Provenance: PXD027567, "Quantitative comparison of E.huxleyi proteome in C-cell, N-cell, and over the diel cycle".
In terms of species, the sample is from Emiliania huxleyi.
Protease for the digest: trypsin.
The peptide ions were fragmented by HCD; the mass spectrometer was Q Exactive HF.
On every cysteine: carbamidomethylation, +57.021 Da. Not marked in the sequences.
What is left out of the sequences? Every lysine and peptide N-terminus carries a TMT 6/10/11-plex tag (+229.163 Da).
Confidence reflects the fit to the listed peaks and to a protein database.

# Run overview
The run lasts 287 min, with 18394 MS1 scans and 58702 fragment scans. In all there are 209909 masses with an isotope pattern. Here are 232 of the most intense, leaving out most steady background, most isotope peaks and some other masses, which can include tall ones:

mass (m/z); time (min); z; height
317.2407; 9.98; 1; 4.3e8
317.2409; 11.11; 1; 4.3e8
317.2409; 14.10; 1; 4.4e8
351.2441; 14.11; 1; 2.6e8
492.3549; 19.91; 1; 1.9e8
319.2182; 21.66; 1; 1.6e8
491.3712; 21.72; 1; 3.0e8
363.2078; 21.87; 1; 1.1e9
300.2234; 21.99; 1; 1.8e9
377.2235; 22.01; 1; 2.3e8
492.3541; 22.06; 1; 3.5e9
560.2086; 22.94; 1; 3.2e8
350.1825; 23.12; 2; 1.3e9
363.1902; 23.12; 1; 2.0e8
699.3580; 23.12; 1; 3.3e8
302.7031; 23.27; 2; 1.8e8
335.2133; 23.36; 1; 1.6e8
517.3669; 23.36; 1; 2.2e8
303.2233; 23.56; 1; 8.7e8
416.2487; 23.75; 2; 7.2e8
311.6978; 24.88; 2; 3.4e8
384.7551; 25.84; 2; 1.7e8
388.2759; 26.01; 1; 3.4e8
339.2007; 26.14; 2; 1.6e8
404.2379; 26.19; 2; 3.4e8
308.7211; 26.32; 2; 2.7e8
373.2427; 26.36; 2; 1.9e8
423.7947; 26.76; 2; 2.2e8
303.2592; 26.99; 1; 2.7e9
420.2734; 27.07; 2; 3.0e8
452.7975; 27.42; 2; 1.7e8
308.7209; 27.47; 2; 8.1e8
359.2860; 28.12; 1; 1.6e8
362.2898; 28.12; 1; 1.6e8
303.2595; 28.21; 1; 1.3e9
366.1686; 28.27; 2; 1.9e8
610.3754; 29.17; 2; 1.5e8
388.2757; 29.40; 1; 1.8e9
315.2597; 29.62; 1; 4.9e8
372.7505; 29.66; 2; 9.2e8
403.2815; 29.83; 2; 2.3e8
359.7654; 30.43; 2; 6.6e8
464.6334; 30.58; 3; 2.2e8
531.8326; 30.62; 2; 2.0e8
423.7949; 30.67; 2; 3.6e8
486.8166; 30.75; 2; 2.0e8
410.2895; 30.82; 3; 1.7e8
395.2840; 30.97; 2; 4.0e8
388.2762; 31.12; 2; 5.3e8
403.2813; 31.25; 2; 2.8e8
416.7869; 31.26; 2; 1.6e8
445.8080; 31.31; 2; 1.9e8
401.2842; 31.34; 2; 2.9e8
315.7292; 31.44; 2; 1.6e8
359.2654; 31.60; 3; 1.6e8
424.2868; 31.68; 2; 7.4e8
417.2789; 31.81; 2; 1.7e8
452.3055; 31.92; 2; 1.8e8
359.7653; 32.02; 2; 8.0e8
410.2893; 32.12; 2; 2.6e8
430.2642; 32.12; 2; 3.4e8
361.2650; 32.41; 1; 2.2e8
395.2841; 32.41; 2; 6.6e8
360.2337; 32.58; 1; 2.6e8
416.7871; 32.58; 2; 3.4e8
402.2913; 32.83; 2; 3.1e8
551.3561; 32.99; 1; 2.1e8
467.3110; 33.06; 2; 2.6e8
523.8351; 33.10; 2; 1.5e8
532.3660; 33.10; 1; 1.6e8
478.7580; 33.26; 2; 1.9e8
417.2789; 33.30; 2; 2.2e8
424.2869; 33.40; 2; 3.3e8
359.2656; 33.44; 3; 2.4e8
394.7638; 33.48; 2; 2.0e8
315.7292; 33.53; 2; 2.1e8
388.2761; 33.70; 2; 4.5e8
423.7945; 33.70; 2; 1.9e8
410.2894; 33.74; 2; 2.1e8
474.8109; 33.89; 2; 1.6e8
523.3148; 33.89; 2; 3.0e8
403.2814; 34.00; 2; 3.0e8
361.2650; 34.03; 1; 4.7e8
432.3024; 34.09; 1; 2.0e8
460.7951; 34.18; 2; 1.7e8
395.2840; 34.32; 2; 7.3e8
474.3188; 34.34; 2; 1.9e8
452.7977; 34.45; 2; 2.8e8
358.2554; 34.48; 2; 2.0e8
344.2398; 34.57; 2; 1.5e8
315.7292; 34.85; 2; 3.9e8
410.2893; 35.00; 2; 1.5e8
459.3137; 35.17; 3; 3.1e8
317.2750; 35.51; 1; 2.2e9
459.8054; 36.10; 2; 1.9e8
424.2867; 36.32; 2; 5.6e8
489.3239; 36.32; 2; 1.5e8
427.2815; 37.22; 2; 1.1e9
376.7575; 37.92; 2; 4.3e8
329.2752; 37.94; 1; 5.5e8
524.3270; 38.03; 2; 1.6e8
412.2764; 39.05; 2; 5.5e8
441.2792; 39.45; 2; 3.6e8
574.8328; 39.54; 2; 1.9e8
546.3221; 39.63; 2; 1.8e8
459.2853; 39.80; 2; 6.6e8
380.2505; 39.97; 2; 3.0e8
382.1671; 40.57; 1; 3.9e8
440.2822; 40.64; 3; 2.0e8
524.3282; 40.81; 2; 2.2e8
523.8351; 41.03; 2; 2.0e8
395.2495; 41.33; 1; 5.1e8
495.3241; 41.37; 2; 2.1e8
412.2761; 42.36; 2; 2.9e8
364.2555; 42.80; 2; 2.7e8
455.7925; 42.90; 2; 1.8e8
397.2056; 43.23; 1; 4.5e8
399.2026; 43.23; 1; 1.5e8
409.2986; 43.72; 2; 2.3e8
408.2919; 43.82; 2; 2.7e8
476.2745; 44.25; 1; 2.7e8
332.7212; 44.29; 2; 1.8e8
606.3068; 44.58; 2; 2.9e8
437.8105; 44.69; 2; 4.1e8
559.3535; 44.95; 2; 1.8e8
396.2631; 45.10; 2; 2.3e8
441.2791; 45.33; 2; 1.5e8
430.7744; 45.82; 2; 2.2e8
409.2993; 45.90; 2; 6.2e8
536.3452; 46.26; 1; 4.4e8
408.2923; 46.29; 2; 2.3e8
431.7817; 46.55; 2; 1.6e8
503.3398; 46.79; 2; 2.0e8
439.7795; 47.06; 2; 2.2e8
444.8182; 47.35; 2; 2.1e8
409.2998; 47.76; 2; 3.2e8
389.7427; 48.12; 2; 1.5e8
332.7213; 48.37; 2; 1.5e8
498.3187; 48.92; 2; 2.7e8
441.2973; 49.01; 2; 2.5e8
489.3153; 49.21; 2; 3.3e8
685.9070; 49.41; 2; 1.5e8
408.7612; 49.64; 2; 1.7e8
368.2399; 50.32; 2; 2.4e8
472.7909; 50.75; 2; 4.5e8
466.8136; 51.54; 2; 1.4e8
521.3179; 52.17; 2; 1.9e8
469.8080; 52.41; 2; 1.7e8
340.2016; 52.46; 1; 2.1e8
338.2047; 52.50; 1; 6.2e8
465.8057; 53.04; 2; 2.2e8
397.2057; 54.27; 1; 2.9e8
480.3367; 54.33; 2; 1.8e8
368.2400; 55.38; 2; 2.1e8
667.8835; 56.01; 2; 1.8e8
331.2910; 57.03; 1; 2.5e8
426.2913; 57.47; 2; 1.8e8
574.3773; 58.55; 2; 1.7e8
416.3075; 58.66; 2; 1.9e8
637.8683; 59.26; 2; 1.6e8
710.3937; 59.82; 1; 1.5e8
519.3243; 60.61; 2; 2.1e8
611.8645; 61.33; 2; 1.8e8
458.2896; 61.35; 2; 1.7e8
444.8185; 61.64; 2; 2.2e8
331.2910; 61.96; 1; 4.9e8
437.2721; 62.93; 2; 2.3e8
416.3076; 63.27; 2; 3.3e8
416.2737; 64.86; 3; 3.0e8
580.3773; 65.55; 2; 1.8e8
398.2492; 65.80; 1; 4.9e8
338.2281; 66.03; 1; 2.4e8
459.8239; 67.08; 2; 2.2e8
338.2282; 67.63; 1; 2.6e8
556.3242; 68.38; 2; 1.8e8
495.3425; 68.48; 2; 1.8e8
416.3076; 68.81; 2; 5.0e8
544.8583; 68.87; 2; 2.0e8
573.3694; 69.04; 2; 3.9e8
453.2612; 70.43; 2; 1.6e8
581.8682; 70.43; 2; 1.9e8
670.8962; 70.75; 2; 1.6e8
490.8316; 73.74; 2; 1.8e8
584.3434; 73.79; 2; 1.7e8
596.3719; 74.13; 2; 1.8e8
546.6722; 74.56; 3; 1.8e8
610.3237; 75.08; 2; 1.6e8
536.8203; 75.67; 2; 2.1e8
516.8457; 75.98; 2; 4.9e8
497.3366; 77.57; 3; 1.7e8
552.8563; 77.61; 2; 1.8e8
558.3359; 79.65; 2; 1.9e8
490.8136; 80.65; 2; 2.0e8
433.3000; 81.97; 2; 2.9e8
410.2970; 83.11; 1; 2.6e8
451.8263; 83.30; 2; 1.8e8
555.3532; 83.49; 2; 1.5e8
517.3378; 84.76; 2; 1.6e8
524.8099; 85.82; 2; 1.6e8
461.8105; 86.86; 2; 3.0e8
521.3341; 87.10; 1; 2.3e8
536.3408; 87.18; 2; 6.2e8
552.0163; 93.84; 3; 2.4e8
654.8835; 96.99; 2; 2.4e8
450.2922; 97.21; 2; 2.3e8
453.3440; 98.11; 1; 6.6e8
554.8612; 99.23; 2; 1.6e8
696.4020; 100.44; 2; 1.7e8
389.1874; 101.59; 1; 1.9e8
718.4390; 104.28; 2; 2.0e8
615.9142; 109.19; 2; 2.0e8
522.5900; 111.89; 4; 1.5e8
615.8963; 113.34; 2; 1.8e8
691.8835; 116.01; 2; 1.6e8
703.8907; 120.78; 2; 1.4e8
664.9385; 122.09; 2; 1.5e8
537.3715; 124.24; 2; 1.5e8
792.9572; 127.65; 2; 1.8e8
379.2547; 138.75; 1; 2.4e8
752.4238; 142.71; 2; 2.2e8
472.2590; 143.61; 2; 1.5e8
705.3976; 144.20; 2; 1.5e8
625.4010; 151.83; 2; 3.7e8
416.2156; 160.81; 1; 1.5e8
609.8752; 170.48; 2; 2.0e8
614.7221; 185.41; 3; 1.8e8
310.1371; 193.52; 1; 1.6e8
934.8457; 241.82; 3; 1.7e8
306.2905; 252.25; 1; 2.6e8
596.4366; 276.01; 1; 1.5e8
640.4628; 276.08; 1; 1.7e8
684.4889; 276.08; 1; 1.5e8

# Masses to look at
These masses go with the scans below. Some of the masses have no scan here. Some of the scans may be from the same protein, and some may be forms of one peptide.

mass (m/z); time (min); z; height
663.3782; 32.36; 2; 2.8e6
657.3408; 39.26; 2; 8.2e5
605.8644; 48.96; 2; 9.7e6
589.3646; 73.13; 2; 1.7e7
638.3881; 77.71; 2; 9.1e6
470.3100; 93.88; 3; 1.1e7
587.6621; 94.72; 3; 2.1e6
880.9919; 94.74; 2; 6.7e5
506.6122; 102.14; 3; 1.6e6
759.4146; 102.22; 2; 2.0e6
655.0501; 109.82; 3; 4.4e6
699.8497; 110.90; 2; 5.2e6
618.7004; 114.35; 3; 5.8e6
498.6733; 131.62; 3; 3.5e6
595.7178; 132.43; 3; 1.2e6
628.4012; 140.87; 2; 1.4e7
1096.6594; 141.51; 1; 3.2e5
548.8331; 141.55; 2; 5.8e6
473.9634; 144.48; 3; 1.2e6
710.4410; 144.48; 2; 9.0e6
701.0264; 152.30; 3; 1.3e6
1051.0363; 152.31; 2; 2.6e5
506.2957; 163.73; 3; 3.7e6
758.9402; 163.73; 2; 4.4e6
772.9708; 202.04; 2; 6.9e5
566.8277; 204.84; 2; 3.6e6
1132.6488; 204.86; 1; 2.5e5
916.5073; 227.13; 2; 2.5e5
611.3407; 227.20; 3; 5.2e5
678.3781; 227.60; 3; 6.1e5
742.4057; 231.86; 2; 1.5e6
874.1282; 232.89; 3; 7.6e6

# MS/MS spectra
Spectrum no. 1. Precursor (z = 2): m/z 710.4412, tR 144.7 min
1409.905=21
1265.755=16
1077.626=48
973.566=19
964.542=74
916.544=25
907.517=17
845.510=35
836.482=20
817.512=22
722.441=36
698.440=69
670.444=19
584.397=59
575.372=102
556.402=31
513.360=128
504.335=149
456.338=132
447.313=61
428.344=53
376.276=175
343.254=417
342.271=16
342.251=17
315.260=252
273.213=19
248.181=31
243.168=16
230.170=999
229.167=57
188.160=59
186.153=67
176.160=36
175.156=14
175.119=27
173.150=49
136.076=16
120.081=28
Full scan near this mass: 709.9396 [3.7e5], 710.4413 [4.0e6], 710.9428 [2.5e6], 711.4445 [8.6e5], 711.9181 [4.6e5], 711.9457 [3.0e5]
Likeliest peptide: LIGANFAGAK (0.99)
Source protein: Apple domain-containing protein (EMIHUDRAFT_97208, R1B7V8)
Fragment assignments: 376.276 (y1), 447.313 (y2), 504.335 (y3), 575.372 (y4), 722.441 (y5), 836.482 (y6), 907.517 (y7), 964.542 (y8), 1077.626 (y9), 343.254 (b1), 456.338 (b2), 513.360 (b3), 584.397 (b4), 698.440 (b5), 845.510 (b6), 916.544 (b7), 973.566 (b8), 315.260 (a1), 428.344 (a2), 556.402 (a4), 670.444 (a5), 817.512 (a6), 120.081 (imm F), 230.170 (cleaved tag)

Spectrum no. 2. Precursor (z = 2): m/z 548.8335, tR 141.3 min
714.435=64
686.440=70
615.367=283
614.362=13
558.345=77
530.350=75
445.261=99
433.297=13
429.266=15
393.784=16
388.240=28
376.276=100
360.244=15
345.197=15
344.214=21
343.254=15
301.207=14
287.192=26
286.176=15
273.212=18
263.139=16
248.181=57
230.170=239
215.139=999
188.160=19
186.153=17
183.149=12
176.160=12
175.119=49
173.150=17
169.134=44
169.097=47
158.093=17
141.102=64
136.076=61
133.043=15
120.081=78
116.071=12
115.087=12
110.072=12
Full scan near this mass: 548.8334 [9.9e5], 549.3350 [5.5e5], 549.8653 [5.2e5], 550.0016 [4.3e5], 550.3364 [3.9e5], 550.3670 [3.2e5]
Likeliest peptide: GTGIGVPAPV (0.99)
Source protein: Apple domain-containing protein (EMIHUDRAFT_97208, R1B7V8)
Fragment assignments: 215.139 (y2), 286.176 (y3), 287.192 (b1), 388.240 (b2), 445.261 (b3), 558.345 (b4), 615.367 (b5), 714.435 (b6), 360.244 (a2), 530.350 (a4), 686.440 (a6), 141.102 (int. PA-28), 169.097 (int. PA), 230.170 (cleaved tag)

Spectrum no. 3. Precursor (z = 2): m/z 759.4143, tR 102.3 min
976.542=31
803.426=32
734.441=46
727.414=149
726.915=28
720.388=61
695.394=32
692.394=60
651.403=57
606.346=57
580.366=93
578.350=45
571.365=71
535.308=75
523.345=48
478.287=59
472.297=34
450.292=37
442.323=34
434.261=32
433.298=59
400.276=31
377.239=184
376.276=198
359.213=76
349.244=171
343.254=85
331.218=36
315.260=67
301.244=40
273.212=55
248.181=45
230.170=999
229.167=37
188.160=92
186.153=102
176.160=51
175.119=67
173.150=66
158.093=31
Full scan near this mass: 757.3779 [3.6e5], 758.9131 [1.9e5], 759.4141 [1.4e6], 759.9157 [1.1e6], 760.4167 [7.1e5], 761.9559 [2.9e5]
Likeliest peptide: FTGANM[Oxidation]AGFK (0.99)
Source protein: Apple domain-containing protein (EMIHUDRAFT_97208, R1B7V8)
Fragment assignments: 376.276 (y1), 523.345 (y2), 580.366 (y3), 651.403 (y4), 377.239 (b1), 478.287 (b2), 535.308 (b3), 606.346 (b4), 720.388 (b5), 734.441 (y5-64), 976.542 (y8-64), 803.426 (b6-64), 349.244 (a1), 450.292 (a2), 578.350 (a4), 692.394 (a5), 727.414 (parent-64^2+), 230.170 (cleaved tag)

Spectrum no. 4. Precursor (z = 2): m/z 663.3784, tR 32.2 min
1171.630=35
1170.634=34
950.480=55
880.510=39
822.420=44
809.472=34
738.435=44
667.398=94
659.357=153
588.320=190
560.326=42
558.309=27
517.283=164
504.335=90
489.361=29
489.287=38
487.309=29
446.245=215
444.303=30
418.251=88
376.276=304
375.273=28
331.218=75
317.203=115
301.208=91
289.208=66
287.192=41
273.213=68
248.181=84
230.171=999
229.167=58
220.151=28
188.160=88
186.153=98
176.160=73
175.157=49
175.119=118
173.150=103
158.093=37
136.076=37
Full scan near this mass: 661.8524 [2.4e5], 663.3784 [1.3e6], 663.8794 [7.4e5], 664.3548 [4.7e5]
Likeliest peptide: SEAAAYQK (0.99)
Source protein: 40S ribosomal protein S6 (EMIHUDRAFT_354741, R1CHH6)
Fragment assignments: 376.276 (y1), 504.335 (y2), 667.398 (y3), 738.435 (y4), 809.472 (y5), 880.510 (y6), 317.203 (b1), 446.245 (b2), 517.283 (b3), 588.320 (b4), 659.357 (b5), 822.420 (b6), 950.480 (b7), 487.309 (y2-17), 289.208 (a1), 418.251 (a2), 489.287 (a3), 560.326 (a4), 136.076 (imm Y), 230.171 (cleaved tag)

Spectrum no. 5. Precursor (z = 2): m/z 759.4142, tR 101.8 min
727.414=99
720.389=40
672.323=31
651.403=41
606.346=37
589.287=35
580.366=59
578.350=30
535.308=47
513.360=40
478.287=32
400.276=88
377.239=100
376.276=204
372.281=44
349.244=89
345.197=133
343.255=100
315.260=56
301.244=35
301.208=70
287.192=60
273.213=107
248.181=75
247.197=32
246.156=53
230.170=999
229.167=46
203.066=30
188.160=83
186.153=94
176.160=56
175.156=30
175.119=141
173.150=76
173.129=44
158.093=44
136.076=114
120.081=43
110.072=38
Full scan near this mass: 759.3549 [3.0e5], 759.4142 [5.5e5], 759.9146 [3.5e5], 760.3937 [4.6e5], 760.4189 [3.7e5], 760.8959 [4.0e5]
Same precursor as scan 3. The peaks in common include scan 3's b1, b2, b3, b4, b5, y1, y3 and y4.
Likeliest peptide: FTGANM[Oxidation]AGFK (0.99)
Source protein: Apple domain-containing protein (EMIHUDRAFT_97208, R1B7V8)
Fragment assignments: 376.276 (y1), 580.366 (y3), 651.403 (y4), 377.239 (b1), 478.287 (b2), 535.308 (b3), 606.346 (b4), 720.389 (b5), 349.244 (a1), 578.350 (a4), 727.414 (parent-64^2+), 120.081 (imm F), 230.170 (cleaved tag)

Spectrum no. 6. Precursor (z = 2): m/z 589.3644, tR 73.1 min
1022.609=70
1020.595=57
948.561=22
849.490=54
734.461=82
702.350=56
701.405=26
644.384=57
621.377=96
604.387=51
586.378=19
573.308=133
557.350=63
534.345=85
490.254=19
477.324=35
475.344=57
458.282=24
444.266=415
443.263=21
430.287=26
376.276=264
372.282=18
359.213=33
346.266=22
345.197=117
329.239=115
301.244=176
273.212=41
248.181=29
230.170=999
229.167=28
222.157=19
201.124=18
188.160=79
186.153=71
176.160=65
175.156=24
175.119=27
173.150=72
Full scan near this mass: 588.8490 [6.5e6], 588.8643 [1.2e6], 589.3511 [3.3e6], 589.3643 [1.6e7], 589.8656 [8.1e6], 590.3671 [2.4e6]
Likeliest peptide: VDLSGTK (0.99)
Source protein: Apple domain-containing protein (EMIHUDRAFT_97208, R1B7V8)
Fragment assignments: 376.276 (y1), 477.324 (y2), 534.345 (y3), 621.377 (y4), 734.461 (y5), 849.490 (y6), 329.239 (b1), 444.266 (b2), 557.350 (b3), 644.384 (b4), 701.405 (b5), 301.244 (a1), 230.170 (cleaved tag)

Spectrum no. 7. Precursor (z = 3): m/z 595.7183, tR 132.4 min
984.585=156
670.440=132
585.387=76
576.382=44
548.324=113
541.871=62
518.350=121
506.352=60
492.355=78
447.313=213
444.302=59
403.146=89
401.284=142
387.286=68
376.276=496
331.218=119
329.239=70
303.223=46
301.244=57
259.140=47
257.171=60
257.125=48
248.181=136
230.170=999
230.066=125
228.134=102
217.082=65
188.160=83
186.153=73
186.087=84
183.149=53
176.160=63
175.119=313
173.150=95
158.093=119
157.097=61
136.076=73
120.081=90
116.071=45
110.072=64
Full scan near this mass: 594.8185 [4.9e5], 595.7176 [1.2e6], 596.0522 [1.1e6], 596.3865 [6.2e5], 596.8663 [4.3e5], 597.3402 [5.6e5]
Likeliest peptide: TIKPIASLGAVTR (0.99)
Source protein: Apple domain-containing protein (EMIHUDRAFT_97208, R1B7V8)
Fragment assignments: 175.119 (y1), 984.585 (y10), 331.218 (b1), 444.302 (b2), 401.284 (b3^2+), 506.352 (b5^2+), 541.871 (b6^2+), 585.387 (b7^2+), 670.440 (b9^2+), 158.093 (y1-17), 259.140 (y2-17), 576.382 (b7-18^2+), 303.223 (a1), 228.134 (int. GAV), 230.170 (cleaved tag)

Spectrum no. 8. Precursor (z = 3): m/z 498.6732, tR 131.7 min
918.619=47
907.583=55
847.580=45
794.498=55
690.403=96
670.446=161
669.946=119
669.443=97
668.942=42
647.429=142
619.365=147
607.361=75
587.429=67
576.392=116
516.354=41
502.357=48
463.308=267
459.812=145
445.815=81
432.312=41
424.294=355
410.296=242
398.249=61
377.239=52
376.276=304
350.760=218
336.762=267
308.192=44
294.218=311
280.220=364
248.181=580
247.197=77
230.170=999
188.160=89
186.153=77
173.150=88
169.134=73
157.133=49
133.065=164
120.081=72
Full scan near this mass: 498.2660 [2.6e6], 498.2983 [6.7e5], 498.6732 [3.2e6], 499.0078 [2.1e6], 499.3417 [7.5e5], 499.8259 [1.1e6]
Likeliest peptide: KLFALSK (0.99)
Source protein: 40S ribosomal protein S6 (EMIHUDRAFT_354741, R1CHH6)
Fragment assignments: 376.276 (y1), 463.308 (y2), 576.392 (y3), 647.429 (y4), 794.498 (y5), 907.583 (y6), 587.429 (b1), 294.218 (b1^2+), 350.760 (b2^2+), 847.580 (b3), 424.294 (b3^2+), 918.619 (b4), 459.812 (b4^2+), 516.354 (b5^2+), 120.081 (imm F), 230.170 (cleaved tag)

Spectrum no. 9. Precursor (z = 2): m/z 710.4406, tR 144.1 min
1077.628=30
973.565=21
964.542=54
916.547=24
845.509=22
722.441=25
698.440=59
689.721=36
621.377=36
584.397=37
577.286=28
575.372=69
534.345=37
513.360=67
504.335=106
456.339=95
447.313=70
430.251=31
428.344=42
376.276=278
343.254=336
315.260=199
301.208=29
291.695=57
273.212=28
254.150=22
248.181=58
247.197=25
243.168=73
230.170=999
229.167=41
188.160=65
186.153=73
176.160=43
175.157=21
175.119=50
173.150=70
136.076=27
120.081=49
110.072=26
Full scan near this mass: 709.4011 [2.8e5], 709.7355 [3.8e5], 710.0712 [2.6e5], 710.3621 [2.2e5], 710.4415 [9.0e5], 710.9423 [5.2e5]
The same precursor as scan 1. Shared peaks include scan 1's b8, y1, y2, y3, y4, y5, y8 and y9.
Likeliest peptide: LIGANFAGAK (0.99)
Source protein: Apple domain-containing protein (EMIHUDRAFT_97208, R1B7V8)
Fragment assignments: 376.276 (y1), 447.313 (y2), 504.335 (y3), 575.372 (y4), 722.441 (y5), 964.542 (y8), 1077.628 (y9), 343.254 (b1), 456.339 (b2), 513.360 (b3), 584.397 (b4), 698.440 (b5), 845.509 (b6), 916.547 (b7), 973.565 (b8), 315.260 (a1), 428.344 (a2), 120.081 (imm F), 230.170 (cleaved tag)

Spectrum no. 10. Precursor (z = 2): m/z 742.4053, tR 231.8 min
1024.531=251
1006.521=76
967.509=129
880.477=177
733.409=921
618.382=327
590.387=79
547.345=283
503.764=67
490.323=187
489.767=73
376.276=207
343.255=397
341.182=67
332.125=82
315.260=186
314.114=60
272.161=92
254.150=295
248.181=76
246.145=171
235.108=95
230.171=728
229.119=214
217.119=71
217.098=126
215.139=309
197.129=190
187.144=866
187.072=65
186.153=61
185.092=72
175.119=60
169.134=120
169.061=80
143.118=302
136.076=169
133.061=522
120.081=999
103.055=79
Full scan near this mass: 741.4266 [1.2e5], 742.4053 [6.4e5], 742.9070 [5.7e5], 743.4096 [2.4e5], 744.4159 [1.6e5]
Likeliest peptide: LFGADFSGLTLN (0.99)
Source protein: Apple domain-containing protein (EMIHUDRAFT_97208, R1B7V8)
Fragment assignments: 133.061 (y1), 246.145 (y2), 343.255 (b1), 490.323 (b2), 547.345 (b3), 618.382 (b4), 733.409 (b5), 880.477 (b6), 967.509 (b7), 1024.531 (b8), 229.119 (y2-17), 1006.521 (b8-18), 315.260 (a1), 590.387 (a4), 187.072 (int. AD), 187.144 (int. LT-28), 197.129 (int. LT-18), 215.139 (int. LT), 217.098 (int. FS-18), 235.108 (int. FS), 254.150 (int. GLT-18), 272.161 (int. GLT), 120.081 (imm F), 230.171 (cleaved tag)

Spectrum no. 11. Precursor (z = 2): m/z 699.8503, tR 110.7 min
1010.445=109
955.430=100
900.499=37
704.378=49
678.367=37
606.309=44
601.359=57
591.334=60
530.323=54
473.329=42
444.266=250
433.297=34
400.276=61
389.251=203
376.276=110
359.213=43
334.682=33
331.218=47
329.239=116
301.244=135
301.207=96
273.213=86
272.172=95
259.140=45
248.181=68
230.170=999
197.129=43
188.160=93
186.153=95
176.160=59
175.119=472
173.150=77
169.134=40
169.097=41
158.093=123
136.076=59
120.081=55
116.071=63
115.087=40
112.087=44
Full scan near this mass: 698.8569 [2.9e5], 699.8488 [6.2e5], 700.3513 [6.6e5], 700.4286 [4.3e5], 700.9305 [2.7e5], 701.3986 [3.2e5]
Likeliest peptide: VDFSGCDLTR (0.99)
Source protein: Apple domain-containing protein (EMIHUDRAFT_97208, R1B7V8)
Fragment assignments: 175.119 (y1), 389.251 (y3), 955.430 (y8), 329.239 (b1), 444.266 (b2), 591.334 (b3), 678.367 (b4), 1010.445 (b7), 158.093 (y1-17), 259.140 (y2-17), 301.244 (a1), 112.087 (imm R-17), 120.081 (imm F), 230.170 (cleaved tag)

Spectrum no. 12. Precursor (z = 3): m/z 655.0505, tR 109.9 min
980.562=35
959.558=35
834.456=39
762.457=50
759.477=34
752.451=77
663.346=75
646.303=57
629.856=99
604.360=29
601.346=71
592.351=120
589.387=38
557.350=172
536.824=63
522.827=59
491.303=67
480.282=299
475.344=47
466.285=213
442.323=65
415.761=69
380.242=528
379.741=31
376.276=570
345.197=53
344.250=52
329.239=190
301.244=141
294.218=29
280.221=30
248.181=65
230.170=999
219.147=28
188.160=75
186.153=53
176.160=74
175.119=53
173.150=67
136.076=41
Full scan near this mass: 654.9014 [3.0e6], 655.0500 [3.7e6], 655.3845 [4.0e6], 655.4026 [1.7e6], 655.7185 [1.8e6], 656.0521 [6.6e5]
Likeliest peptide: KGDAELEGLTDK (0.99)
Source protein: 40S ribosomal protein S6 (EMIHUDRAFT_354741, R1CHH6)
Fragment assignments: 376.276 (y1), 491.303 (y2), 592.351 (y3), 762.457 (y5), 294.218 (b1^2+), 759.477 (b3), 380.242 (b3^2+), 415.761 (b4^2+), 959.558 (b5), 480.282 (b5^2+), 536.824 (b6^2+), 601.346 (b7^2+), 629.856 (b8^2+), 230.170 (cleaved tag)
Likely co-fragmented peptide: VIDYNVK, 2+, precursor 654.90. Ions: 442.323 (b2), 475.344 (y2), 557.350 (b3), 589.387 (y3), 752.451 (y4), 834.456 (b5), 980.562 (y6)

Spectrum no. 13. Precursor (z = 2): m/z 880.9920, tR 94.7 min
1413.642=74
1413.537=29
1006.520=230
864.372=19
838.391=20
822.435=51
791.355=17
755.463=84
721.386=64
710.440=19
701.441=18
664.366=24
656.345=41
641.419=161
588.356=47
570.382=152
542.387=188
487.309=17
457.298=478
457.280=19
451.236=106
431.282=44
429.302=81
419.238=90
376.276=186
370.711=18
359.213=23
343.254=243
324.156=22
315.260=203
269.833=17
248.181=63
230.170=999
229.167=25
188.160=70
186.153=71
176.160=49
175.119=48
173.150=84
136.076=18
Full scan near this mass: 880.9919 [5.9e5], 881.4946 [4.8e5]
Likeliest peptide: LNIANPSTGCQK (0.99)
Source protein: 40S ribosomal protein S6 (EMIHUDRAFT_354741, R1CHH6)
Fragment assignments: 376.276 (y1), 664.366 (y3), 721.386 (y4), 822.435 (y5), 1006.520 (y7), 343.254 (b1), 457.298 (b2), 570.382 (b3), 641.419 (b4), 755.463 (b5), 487.309 (y2-17), 315.260 (a1), 429.302 (a2), 542.387 (a3), 230.170 (cleaved tag)

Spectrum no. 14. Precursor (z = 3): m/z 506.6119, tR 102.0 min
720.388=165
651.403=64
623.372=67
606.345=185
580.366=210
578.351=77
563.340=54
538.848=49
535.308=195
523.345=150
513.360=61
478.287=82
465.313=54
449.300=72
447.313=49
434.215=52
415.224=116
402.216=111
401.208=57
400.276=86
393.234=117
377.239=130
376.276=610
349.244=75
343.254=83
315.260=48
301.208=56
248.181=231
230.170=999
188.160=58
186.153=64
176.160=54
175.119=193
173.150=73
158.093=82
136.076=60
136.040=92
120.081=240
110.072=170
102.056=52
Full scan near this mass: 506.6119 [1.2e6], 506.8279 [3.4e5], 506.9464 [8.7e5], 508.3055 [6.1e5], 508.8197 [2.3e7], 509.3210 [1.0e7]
Same neutral mass as scan 5, in a different charge state and at about the same time. The peaks in common include that scan's b1, b2, b3, b4, b5, y1, y3 and y4.
Likeliest peptide: FTGANM[Oxidation]AGFK (0.99)
Source protein: Apple domain-containing protein (EMIHUDRAFT_97208, R1B7V8)
Fragment assignments: 376.276 (y1), 523.345 (y2), 580.366 (y3), 651.403 (y4), 377.239 (b1), 478.287 (b2), 535.308 (b3), 606.345 (b4), 720.388 (b5), 563.340 (y3-17), 349.244 (a1), 578.351 (a4), 120.081 (imm F), 230.170 (cleaved tag)

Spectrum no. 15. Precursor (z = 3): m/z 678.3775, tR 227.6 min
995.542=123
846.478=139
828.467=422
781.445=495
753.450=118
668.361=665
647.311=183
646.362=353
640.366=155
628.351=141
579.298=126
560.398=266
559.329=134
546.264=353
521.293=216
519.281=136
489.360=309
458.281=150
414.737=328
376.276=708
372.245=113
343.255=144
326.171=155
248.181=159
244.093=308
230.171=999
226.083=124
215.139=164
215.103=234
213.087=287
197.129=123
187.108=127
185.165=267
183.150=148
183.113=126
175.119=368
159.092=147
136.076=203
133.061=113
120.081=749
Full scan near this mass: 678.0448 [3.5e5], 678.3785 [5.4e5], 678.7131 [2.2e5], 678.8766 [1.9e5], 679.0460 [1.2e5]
Likeliest peptide: IDTSISVLVDLTGANER selected as M+1 (0.99)
Source protein: Uncharacterized protein (EHUX00137_LOCUS8362, A0A6V2N5S9)
Fragment assignments: 175.119 (y1), 546.264 (y5), 647.311 (y6), 343.255 (b1), 458.281 (b2), 559.329 (b3), 646.362 (b4), 846.478 (b6), 628.351 (b4-18), 828.467 (b6-18), 230.171 (cleaved tag)

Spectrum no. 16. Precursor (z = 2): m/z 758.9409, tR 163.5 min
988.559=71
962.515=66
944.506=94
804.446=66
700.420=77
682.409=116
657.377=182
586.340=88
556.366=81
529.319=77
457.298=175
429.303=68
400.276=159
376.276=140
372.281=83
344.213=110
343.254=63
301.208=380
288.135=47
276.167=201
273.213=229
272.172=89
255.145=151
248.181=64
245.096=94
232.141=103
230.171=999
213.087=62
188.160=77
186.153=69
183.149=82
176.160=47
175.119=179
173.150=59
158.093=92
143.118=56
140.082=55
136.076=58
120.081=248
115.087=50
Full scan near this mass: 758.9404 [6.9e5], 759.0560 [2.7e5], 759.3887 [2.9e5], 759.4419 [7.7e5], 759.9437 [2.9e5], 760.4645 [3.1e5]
Likeliest peptide: AVEGAFASVIAPR (0.99)
Source protein: Apple domain-containing protein (EMIHUDRAFT_97208, R1B7V8)
Fragment assignments: 175.119 (y1), 272.172 (y2), 988.559 (y10), 301.208 (b1), 400.276 (b2), 529.319 (b3), 586.340 (b4), 657.377 (b5), 804.446 (b6), 962.515 (b8), 158.093 (y1-17), 255.145 (y2-17), 944.506 (b8-18), 273.213 (a1), 372.281 (a2), 120.081 (imm F), 230.171 (cleaved tag)

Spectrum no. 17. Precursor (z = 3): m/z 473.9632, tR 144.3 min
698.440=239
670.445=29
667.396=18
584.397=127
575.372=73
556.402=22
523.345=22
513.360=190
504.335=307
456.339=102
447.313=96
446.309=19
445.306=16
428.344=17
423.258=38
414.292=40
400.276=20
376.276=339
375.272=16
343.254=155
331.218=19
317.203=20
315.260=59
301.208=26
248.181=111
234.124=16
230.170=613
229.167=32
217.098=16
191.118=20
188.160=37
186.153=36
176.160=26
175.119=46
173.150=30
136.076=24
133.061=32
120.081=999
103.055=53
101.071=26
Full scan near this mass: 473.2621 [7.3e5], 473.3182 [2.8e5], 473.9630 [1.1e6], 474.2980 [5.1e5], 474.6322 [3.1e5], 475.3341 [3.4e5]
Same neutral mass as scan 1, in a different charge state and at about the same time. Recurring here: scan 1's b2, b3, b4, b5, y1, y2, y3 and y4.
Likeliest peptide: LIGANFAGAK (0.99)
Source protein: Apple domain-containing protein (EMIHUDRAFT_97208, R1B7V8)
Fragment assignments: 376.276 (y1), 447.313 (y2), 504.335 (y3), 575.372 (y4), 343.254 (b1), 456.339 (b2), 513.360 (b3), 584.397 (b4), 698.440 (b5), 315.260 (a1), 428.344 (a2), 556.402 (a4), 670.445 (a5), 120.081 (imm F), 230.170 (cleaved tag)

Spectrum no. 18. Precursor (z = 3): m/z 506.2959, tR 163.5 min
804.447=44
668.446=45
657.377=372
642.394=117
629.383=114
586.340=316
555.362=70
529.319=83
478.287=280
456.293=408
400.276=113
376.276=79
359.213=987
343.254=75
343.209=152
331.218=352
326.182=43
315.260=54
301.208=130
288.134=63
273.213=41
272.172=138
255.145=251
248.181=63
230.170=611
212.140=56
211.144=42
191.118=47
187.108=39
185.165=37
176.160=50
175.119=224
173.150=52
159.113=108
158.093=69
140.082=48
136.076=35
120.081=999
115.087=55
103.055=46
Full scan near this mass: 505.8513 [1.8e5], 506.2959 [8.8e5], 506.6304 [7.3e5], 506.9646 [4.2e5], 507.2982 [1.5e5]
The same neutral mass as scan 16, in a different charge state and at about the same time. Recurring here: that scan's b1, b2, b3, b4, b5, b6, y1 and y2.
Likeliest peptide: AVEGAFASVIAPR (0.99)
Source protein: Apple domain-containing protein (EMIHUDRAFT_97208, R1B7V8)
Fragment assignments: 175.119 (y1), 272.172 (y2), 343.209 (y3), 456.293 (y4), 555.362 (y5), 642.394 (y6), 301.208 (b1), 400.276 (b2), 529.319 (b3), 586.340 (b4), 657.377 (b5), 804.447 (b6), 158.093 (y1-17), 255.145 (y2-17), 326.182 (y3-17), 273.213 (a1), 629.383 (a5), 159.113 (int. SV-28), 187.108 (int. SV), 120.081 (imm F), 230.170 (cleaved tag)

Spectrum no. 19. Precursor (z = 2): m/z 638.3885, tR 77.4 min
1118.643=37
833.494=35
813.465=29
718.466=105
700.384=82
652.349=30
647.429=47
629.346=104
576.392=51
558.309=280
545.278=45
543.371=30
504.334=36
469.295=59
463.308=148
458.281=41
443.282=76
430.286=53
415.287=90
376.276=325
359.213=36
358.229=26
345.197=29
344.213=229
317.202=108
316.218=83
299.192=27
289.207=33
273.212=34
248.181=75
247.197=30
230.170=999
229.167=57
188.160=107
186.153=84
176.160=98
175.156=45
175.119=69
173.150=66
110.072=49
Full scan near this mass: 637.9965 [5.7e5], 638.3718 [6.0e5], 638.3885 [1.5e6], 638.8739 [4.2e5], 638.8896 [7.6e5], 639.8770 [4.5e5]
Likeliest peptide: GIDNALSK (0.70)
Source protein: DNA 3'-5' helicase (EHUX00137_LOCUS39767, A0A7S3TLT9), if the peptide is right
Fragment assignments: 376.276 (y1), 463.308 (y2), 576.392 (y3), 647.429 (y4), 629.346 (b4), 700.384 (b5), 813.465 (b6), 230.170 (cleaved tag)

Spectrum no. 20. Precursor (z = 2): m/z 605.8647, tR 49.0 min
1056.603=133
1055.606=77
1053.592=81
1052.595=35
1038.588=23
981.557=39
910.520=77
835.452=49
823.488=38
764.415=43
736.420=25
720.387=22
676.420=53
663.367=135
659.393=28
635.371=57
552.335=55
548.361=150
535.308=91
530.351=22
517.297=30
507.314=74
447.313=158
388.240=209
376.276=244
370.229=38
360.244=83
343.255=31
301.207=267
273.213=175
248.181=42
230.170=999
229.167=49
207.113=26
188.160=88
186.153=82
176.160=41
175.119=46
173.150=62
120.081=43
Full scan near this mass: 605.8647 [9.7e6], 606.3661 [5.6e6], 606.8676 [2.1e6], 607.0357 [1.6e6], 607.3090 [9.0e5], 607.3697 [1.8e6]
Likeliest peptide: ASFQTAK (0.99)
Source protein: Apple domain-containing protein (EMIHUDRAFT_97208, R1B7V8)
Fragment assignments: 376.276 (y1), 447.313 (y2), 548.361 (y3), 676.420 (y4), 823.488 (y5), 910.520 (y6), 301.207 (b1), 388.240 (b2), 535.308 (b3), 663.367 (b4), 764.415 (b5), 835.452 (b6), 530.351 (y3-18), 659.393 (y4-17), 370.229 (b2-18), 517.297 (b3-18), 273.213 (a1), 360.244 (a2), 507.314 (a3), 635.371 (a4), 736.420 (a5), 120.081 (imm F), 230.170 (cleaved tag)

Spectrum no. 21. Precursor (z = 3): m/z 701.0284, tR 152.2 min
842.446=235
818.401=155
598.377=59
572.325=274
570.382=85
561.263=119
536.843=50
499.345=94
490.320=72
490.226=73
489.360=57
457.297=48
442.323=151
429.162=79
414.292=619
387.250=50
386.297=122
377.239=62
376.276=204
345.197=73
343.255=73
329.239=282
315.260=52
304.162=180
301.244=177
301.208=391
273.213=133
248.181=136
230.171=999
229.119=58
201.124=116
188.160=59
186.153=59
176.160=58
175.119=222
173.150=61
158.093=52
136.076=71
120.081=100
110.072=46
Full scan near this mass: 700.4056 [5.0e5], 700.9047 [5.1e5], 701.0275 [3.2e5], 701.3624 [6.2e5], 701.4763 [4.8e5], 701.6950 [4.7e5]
Likeliest peptide: AIPSEDIDNVGSIAGEER (0.98)
Source protein: Uncharacterized protein (EHUX00137_LOCUS8362, A0A6V2N5S9)
Fragment assignments: 175.119 (y1), 304.162 (y2), 490.226 (y4), 561.263 (y5), 818.401 (y8), 301.208 (b1), 414.292 (b2), 598.377 (b4), 842.446 (b6), 158.093 (y1-17), 273.213 (a1), 386.297 (a2), 570.382 (a4), 429.162 (int. PSED), 230.171 (cleaved tag)

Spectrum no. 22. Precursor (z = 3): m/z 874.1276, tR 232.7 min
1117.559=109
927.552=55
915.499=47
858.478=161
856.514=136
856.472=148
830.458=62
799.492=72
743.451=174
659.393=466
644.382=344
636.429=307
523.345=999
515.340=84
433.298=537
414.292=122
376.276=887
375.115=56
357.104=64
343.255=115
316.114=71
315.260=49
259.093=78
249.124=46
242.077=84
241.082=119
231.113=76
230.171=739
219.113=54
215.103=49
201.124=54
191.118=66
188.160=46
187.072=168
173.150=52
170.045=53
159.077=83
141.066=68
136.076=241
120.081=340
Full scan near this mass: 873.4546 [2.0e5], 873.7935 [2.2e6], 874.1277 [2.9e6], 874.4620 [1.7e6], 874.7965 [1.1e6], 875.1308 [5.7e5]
Likeliest peptide: LATEVDGSDLGEEFAGYIFK selected as M+1 (0.99)
Source protein: 40S ribosomal protein S6 (EMIHUDRAFT_354741, R1CHH6)
Fragment assignments: 376.276 (y1), 523.345 (y2), 636.429 (y3), 799.492 (y4), 856.514 (y5), 927.552 (y6), 343.255 (b1), 414.292 (b2), 515.340 (b3), 644.382 (b4), 743.451 (b5), 858.478 (b6), 915.499 (b7), 1117.559 (b9), 315.260 (a1), 159.077 (int. GE-28), 187.072 (int. GE), 191.118 (int. FA-28), 215.103 (int. VD), 219.113 (int. FA), 241.082 (int. EE-18), 259.093 (int. EE), 316.114 (int. GEE), 375.115 (int. DGSD), 120.081 (imm F), 136.076 (imm Y), 230.171 (cleaved tag)

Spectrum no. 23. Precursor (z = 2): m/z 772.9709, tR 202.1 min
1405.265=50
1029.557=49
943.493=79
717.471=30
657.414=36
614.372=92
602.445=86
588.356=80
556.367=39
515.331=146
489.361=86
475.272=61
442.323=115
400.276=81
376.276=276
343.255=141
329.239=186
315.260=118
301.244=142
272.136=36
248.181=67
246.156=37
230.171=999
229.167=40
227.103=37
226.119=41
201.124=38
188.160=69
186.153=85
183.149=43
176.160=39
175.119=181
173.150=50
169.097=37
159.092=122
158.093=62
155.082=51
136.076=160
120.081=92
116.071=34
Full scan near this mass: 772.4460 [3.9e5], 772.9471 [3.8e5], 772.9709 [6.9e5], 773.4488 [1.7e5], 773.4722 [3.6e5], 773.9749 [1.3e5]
Likeliest peptide: IGVDVDDLLK (0.99)
Source protein: Chromo domain-containing protein (EHUX00137_LOCUS8561, A0A7S3RUX6)
Fragment assignments: 376.276 (y1), 489.361 (y2), 602.445 (y3), 717.471 (y4), 343.255 (b1), 400.276 (b2), 614.372 (b4), 943.493 (b7), 315.260 (a1), 230.171 (cleaved tag)
Likely co-fragmented peptide: VINTWADILNR, 2+, precursor 772.45. Ions: 175.119 (y1), 442.323 (b2), 515.331 (y4), 556.367 (b3), 657.414 (b4), 1029.557 (b7)

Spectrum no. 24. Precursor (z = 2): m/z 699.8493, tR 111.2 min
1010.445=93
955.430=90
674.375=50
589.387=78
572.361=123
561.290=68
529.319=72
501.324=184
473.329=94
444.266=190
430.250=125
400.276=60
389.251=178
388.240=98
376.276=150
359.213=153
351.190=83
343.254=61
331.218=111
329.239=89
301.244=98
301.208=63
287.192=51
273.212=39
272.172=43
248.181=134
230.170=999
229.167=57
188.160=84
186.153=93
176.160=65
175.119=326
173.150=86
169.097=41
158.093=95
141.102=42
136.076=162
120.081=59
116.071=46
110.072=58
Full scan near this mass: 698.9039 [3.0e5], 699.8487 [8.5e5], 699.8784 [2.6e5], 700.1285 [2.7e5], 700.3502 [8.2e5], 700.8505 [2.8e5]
The same precursor as scan 11. The peaks in common include scan 11's b1, b2, b7, y1, y3 and y8.
Likeliest peptide: VDFSGCDLTR (0.90)
Source protein: Apple domain-containing protein (EMIHUDRAFT_97208, R1B7V8)
Fragment assignments: 175.119 (y1), 389.251 (y3), 955.430 (y8), 329.239 (b1), 444.266 (b2), 1010.445 (b7), 158.093 (y1-17), 301.244 (a1), 120.081 (imm F), 230.170 (cleaved tag)

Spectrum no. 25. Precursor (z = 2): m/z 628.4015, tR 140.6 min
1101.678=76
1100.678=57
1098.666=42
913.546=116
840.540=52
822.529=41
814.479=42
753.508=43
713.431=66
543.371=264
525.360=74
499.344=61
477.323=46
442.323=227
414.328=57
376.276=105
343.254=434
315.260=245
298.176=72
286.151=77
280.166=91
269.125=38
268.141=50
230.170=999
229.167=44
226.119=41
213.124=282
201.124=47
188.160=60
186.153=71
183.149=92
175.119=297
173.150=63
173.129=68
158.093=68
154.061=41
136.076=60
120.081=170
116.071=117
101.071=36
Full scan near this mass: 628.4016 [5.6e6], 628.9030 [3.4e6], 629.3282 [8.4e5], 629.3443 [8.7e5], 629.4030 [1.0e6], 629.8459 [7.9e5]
Likeliest peptide: LVTPISLQR (0.99)
Source protein: 40S ribosomal protein S6 (EMIHUDRAFT_354741, R1CHH6)
Fragment assignments: 175.119 (y1), 713.431 (y6), 814.479 (y7), 913.546 (y8), 343.254 (b1), 442.323 (b2), 543.371 (b3), 753.508 (b5), 840.540 (b6), 158.093 (y1-17), 286.151 (y2-17), 525.360 (b3-18), 822.529 (b6-18), 315.260 (a1), 414.328 (a2), 173.129 (int. VT-28), 201.124 (int. VT), 280.166 (int. VTP-18), 298.176 (int. VTP), 101.071 (imm Q), 230.170 (cleaved tag)

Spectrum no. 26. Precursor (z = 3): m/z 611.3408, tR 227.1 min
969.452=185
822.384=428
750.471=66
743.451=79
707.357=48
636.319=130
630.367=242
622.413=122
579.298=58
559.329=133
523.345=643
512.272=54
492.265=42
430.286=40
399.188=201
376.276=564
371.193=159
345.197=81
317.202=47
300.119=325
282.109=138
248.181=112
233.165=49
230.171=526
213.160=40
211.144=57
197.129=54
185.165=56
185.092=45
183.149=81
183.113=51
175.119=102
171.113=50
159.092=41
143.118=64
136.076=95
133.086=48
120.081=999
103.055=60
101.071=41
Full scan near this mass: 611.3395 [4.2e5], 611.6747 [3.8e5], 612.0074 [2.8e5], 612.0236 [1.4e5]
Likeliest peptide: DFSGADFLGAVFK (0.99)
Source protein: Apple domain-containing protein (EMIHUDRAFT_97208, R1B7V8)
Fragment assignments: 376.276 (y1), 523.345 (y2), 622.413 (y3), 750.471 (y5), 345.197 (b1), 492.265 (b2), 579.298 (b3), 636.319 (b4), 707.357 (b5), 822.384 (b6), 969.452 (b7), 317.202 (a1), 143.118 (int. LG-28), 171.113 (int. LG), 120.081 (imm F), 230.171 (cleaved tag)

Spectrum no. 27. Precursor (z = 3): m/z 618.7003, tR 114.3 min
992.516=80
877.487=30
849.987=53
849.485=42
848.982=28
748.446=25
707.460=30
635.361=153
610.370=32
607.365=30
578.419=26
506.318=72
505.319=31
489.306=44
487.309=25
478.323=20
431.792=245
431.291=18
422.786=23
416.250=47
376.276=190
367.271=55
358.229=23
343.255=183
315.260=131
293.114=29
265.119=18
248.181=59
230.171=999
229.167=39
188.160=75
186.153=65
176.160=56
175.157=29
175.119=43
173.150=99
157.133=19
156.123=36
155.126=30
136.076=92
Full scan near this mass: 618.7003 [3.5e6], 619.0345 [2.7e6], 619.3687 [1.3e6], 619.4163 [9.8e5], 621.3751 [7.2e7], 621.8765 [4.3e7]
Likeliest peptide: LYEIEDEKK (0.99)
Source protein: 40S ribosomal protein S6 (EMIHUDRAFT_354741, R1CHH6)
Fragment assignments: 376.276 (y1), 367.271 (y2^2+), 431.792 (y3^2+), 489.306 (y4^2+), 610.370 (y6^2+), 343.255 (b1), 506.318 (b2), 635.361 (b3), 748.446 (b4), 877.487 (b5), 992.516 (b6), 422.786 (y3-18^2+), 315.260 (a1), 478.323 (a2), 607.365 (a3), 265.119 (int. YE-28), 293.114 (int. YE), 487.309 (int. EK), 136.076 (imm Y), 230.171 (cleaved tag)

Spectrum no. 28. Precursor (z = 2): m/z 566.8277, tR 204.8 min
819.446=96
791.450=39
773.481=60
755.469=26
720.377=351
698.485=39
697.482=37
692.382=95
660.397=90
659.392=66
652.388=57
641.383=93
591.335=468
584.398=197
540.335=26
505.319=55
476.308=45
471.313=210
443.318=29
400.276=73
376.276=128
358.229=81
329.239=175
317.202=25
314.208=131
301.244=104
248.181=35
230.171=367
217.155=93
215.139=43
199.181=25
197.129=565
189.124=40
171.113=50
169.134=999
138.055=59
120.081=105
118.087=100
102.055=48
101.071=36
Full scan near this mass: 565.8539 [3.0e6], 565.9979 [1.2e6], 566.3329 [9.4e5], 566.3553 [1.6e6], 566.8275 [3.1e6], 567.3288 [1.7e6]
Likeliest peptide: VFDEVPVV (0.99)
Source protein: Uncharacterized protein (EHUX00137_LOCUS8362, A0A6V2N5S9)
Fragment assignments: 118.087 (y1), 217.155 (y2), 314.208 (y3), 329.239 (b1), 476.308 (b2), 591.335 (b3), 720.377 (b4), 819.446 (b5), 301.244 (a1), 692.382 (a4), 791.450 (a5), 102.055 (imm E), 120.081 (imm F), 230.171 (cleaved tag)

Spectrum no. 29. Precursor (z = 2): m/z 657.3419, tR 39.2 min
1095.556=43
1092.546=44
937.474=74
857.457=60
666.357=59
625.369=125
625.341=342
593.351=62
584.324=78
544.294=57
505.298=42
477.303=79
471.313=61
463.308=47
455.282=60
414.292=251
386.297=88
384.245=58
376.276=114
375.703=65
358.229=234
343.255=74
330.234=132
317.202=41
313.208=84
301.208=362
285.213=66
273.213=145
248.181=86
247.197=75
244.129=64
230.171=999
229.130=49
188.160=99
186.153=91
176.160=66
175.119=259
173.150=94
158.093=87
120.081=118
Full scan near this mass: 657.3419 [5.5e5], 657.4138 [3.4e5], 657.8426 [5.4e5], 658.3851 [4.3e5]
Likeliest peptide: M[Oxidation]AAETTAFAR (0.75)
Source protein: Uncharacterized protein (EHUX00137_LOCUS8362, A0A6V2N5S9), if the peptide is right
Fragment assignments: 175.119 (y1), 666.357 (y6), 937.474 (y9), 158.093 (y1-17), 229.130 (y2-17), 384.245 (b2-64), 455.282 (b3-64), 584.324 (b4-64), 857.457 (b7-64), 625.341 (parent-64^2+), 120.081 (imm F), 230.171 (cleaved tag)

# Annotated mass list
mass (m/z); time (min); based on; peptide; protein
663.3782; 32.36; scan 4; SEAAAYQK; 40S ribosomal protein S6 (R1CHH6)
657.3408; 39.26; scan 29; M[Oxidation]AAETTAFAR (uncertain); Uncharacterized protein (A0A6V2N5S9), if the peptide is right
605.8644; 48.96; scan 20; ASFQTAK; Apple domain-containing protein (R1B7V8)
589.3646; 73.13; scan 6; VDLSGTK; Apple domain-containing protein (R1B7V8)
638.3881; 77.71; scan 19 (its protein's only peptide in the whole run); GIDNALSK (uncertain); DNA 3'-5' helicase (A0A7S3TLT9), if the peptide is right (rests on one peptide)
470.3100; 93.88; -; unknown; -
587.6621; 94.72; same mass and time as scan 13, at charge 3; LNIANPSTGCQK; 40S ribosomal protein S6 (R1CHH6)
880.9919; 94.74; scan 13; LNIANPSTGCQK; 40S ribosomal protein S6 (R1CHH6)
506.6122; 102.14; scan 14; FTGANM[Oxidation]AGFK; Apple domain-containing protein (R1B7V8)
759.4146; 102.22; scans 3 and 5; FTGANM[Oxidation]AGFK; Apple domain-containing protein (R1B7V8)
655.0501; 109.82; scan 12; KGDAELEGLTDK; 40S ribosomal protein S6 (R1CHH6)
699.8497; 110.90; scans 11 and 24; VDFSGCDLTR; Apple domain-containing protein (R1B7V8)
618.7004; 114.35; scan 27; LYEIEDEKK; 40S ribosomal protein S6 (R1CHH6)
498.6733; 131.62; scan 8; KLFALSK; 40S ribosomal protein S6 (R1CHH6)
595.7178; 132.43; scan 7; TIKPIASLGAVTR; Apple domain-containing protein (R1B7V8)
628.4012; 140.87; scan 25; LVTPISLQR; 40S ribosomal protein S6 (R1CHH6)
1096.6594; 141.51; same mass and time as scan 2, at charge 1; GTGIGVPAPV; Apple domain-containing protein (R1B7V8)
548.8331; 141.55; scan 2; GTGIGVPAPV; Apple domain-containing protein (R1B7V8)
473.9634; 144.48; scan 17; LIGANFAGAK; Apple domain-containing protein (R1B7V8)
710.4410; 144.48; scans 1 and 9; LIGANFAGAK; Apple domain-containing protein (R1B7V8)
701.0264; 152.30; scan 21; AIPSEDIDNVGSIAGEER; Uncharacterized protein (A0A6V2N5S9)
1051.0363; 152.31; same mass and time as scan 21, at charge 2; AIPSEDIDNVGSIAGEER; Uncharacterized protein (A0A6V2N5S9)
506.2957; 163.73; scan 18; AVEGAFASVIAPR; Apple domain-containing protein (R1B7V8)
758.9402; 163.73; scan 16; AVEGAFASVIAPR; Apple domain-containing protein (R1B7V8)
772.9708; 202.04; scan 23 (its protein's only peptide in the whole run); IGVDVDDLLK; Chromo domain-containing protein (A0A7S3RUX6) (rests on one peptide)
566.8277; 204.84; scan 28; VFDEVPVV; Uncharacterized protein (A0A6V2N5S9)
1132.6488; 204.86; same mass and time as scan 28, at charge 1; VFDEVPVV; Uncharacterized protein (A0A6V2N5S9)
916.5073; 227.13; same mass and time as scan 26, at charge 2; DFSGADFLGAVFK; Apple domain-containing protein (R1B7V8)
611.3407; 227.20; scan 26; DFSGADFLGAVFK; Apple domain-containing protein (R1B7V8)
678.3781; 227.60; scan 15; IDTSISVLVDLTGANER selected as M+1; Uncharacterized protein (A0A6V2N5S9)
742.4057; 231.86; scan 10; LFGADFSGLTLN; Apple domain-containing protein (R1B7V8)
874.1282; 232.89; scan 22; LATEVDGSDLGEEFAGYIFK selected as M+1; 40S ribosomal protein S6 (R1CHH6)

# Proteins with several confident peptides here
- Scans 1, 2, 3, 5, 6, 7, 9, 10, 11, 14, 16, 17, 18, 20, 24 and 26: 10 peptides of Apple domain-containing protein (EMIHUDRAFT_97208, R1B7V8). These scans cover residues 74-86, 137-153, 197-206, 252-264, 273-284, 296-325 and 374-383 of its 383 residues.
- Scans 4, 8, 12, 13, 22, 25 and 27: 7 peptides of 40S ribosomal protein S6 (EMIHUDRAFT_354741, R1CHH6). These scans cover residues 3-23, 32-51, 118-129, 145-151, 183-191 and 208-215 of its 245 residues.
- Scans 15, 21 and 28: 3 peptides of Uncharacterized protein (EHUX00137_LOCUS8362, A0A6V2N5S9). These scans cover residues 146-163, 404-420 and 515-522 of its 522 residues. Scan 29 may belong here too.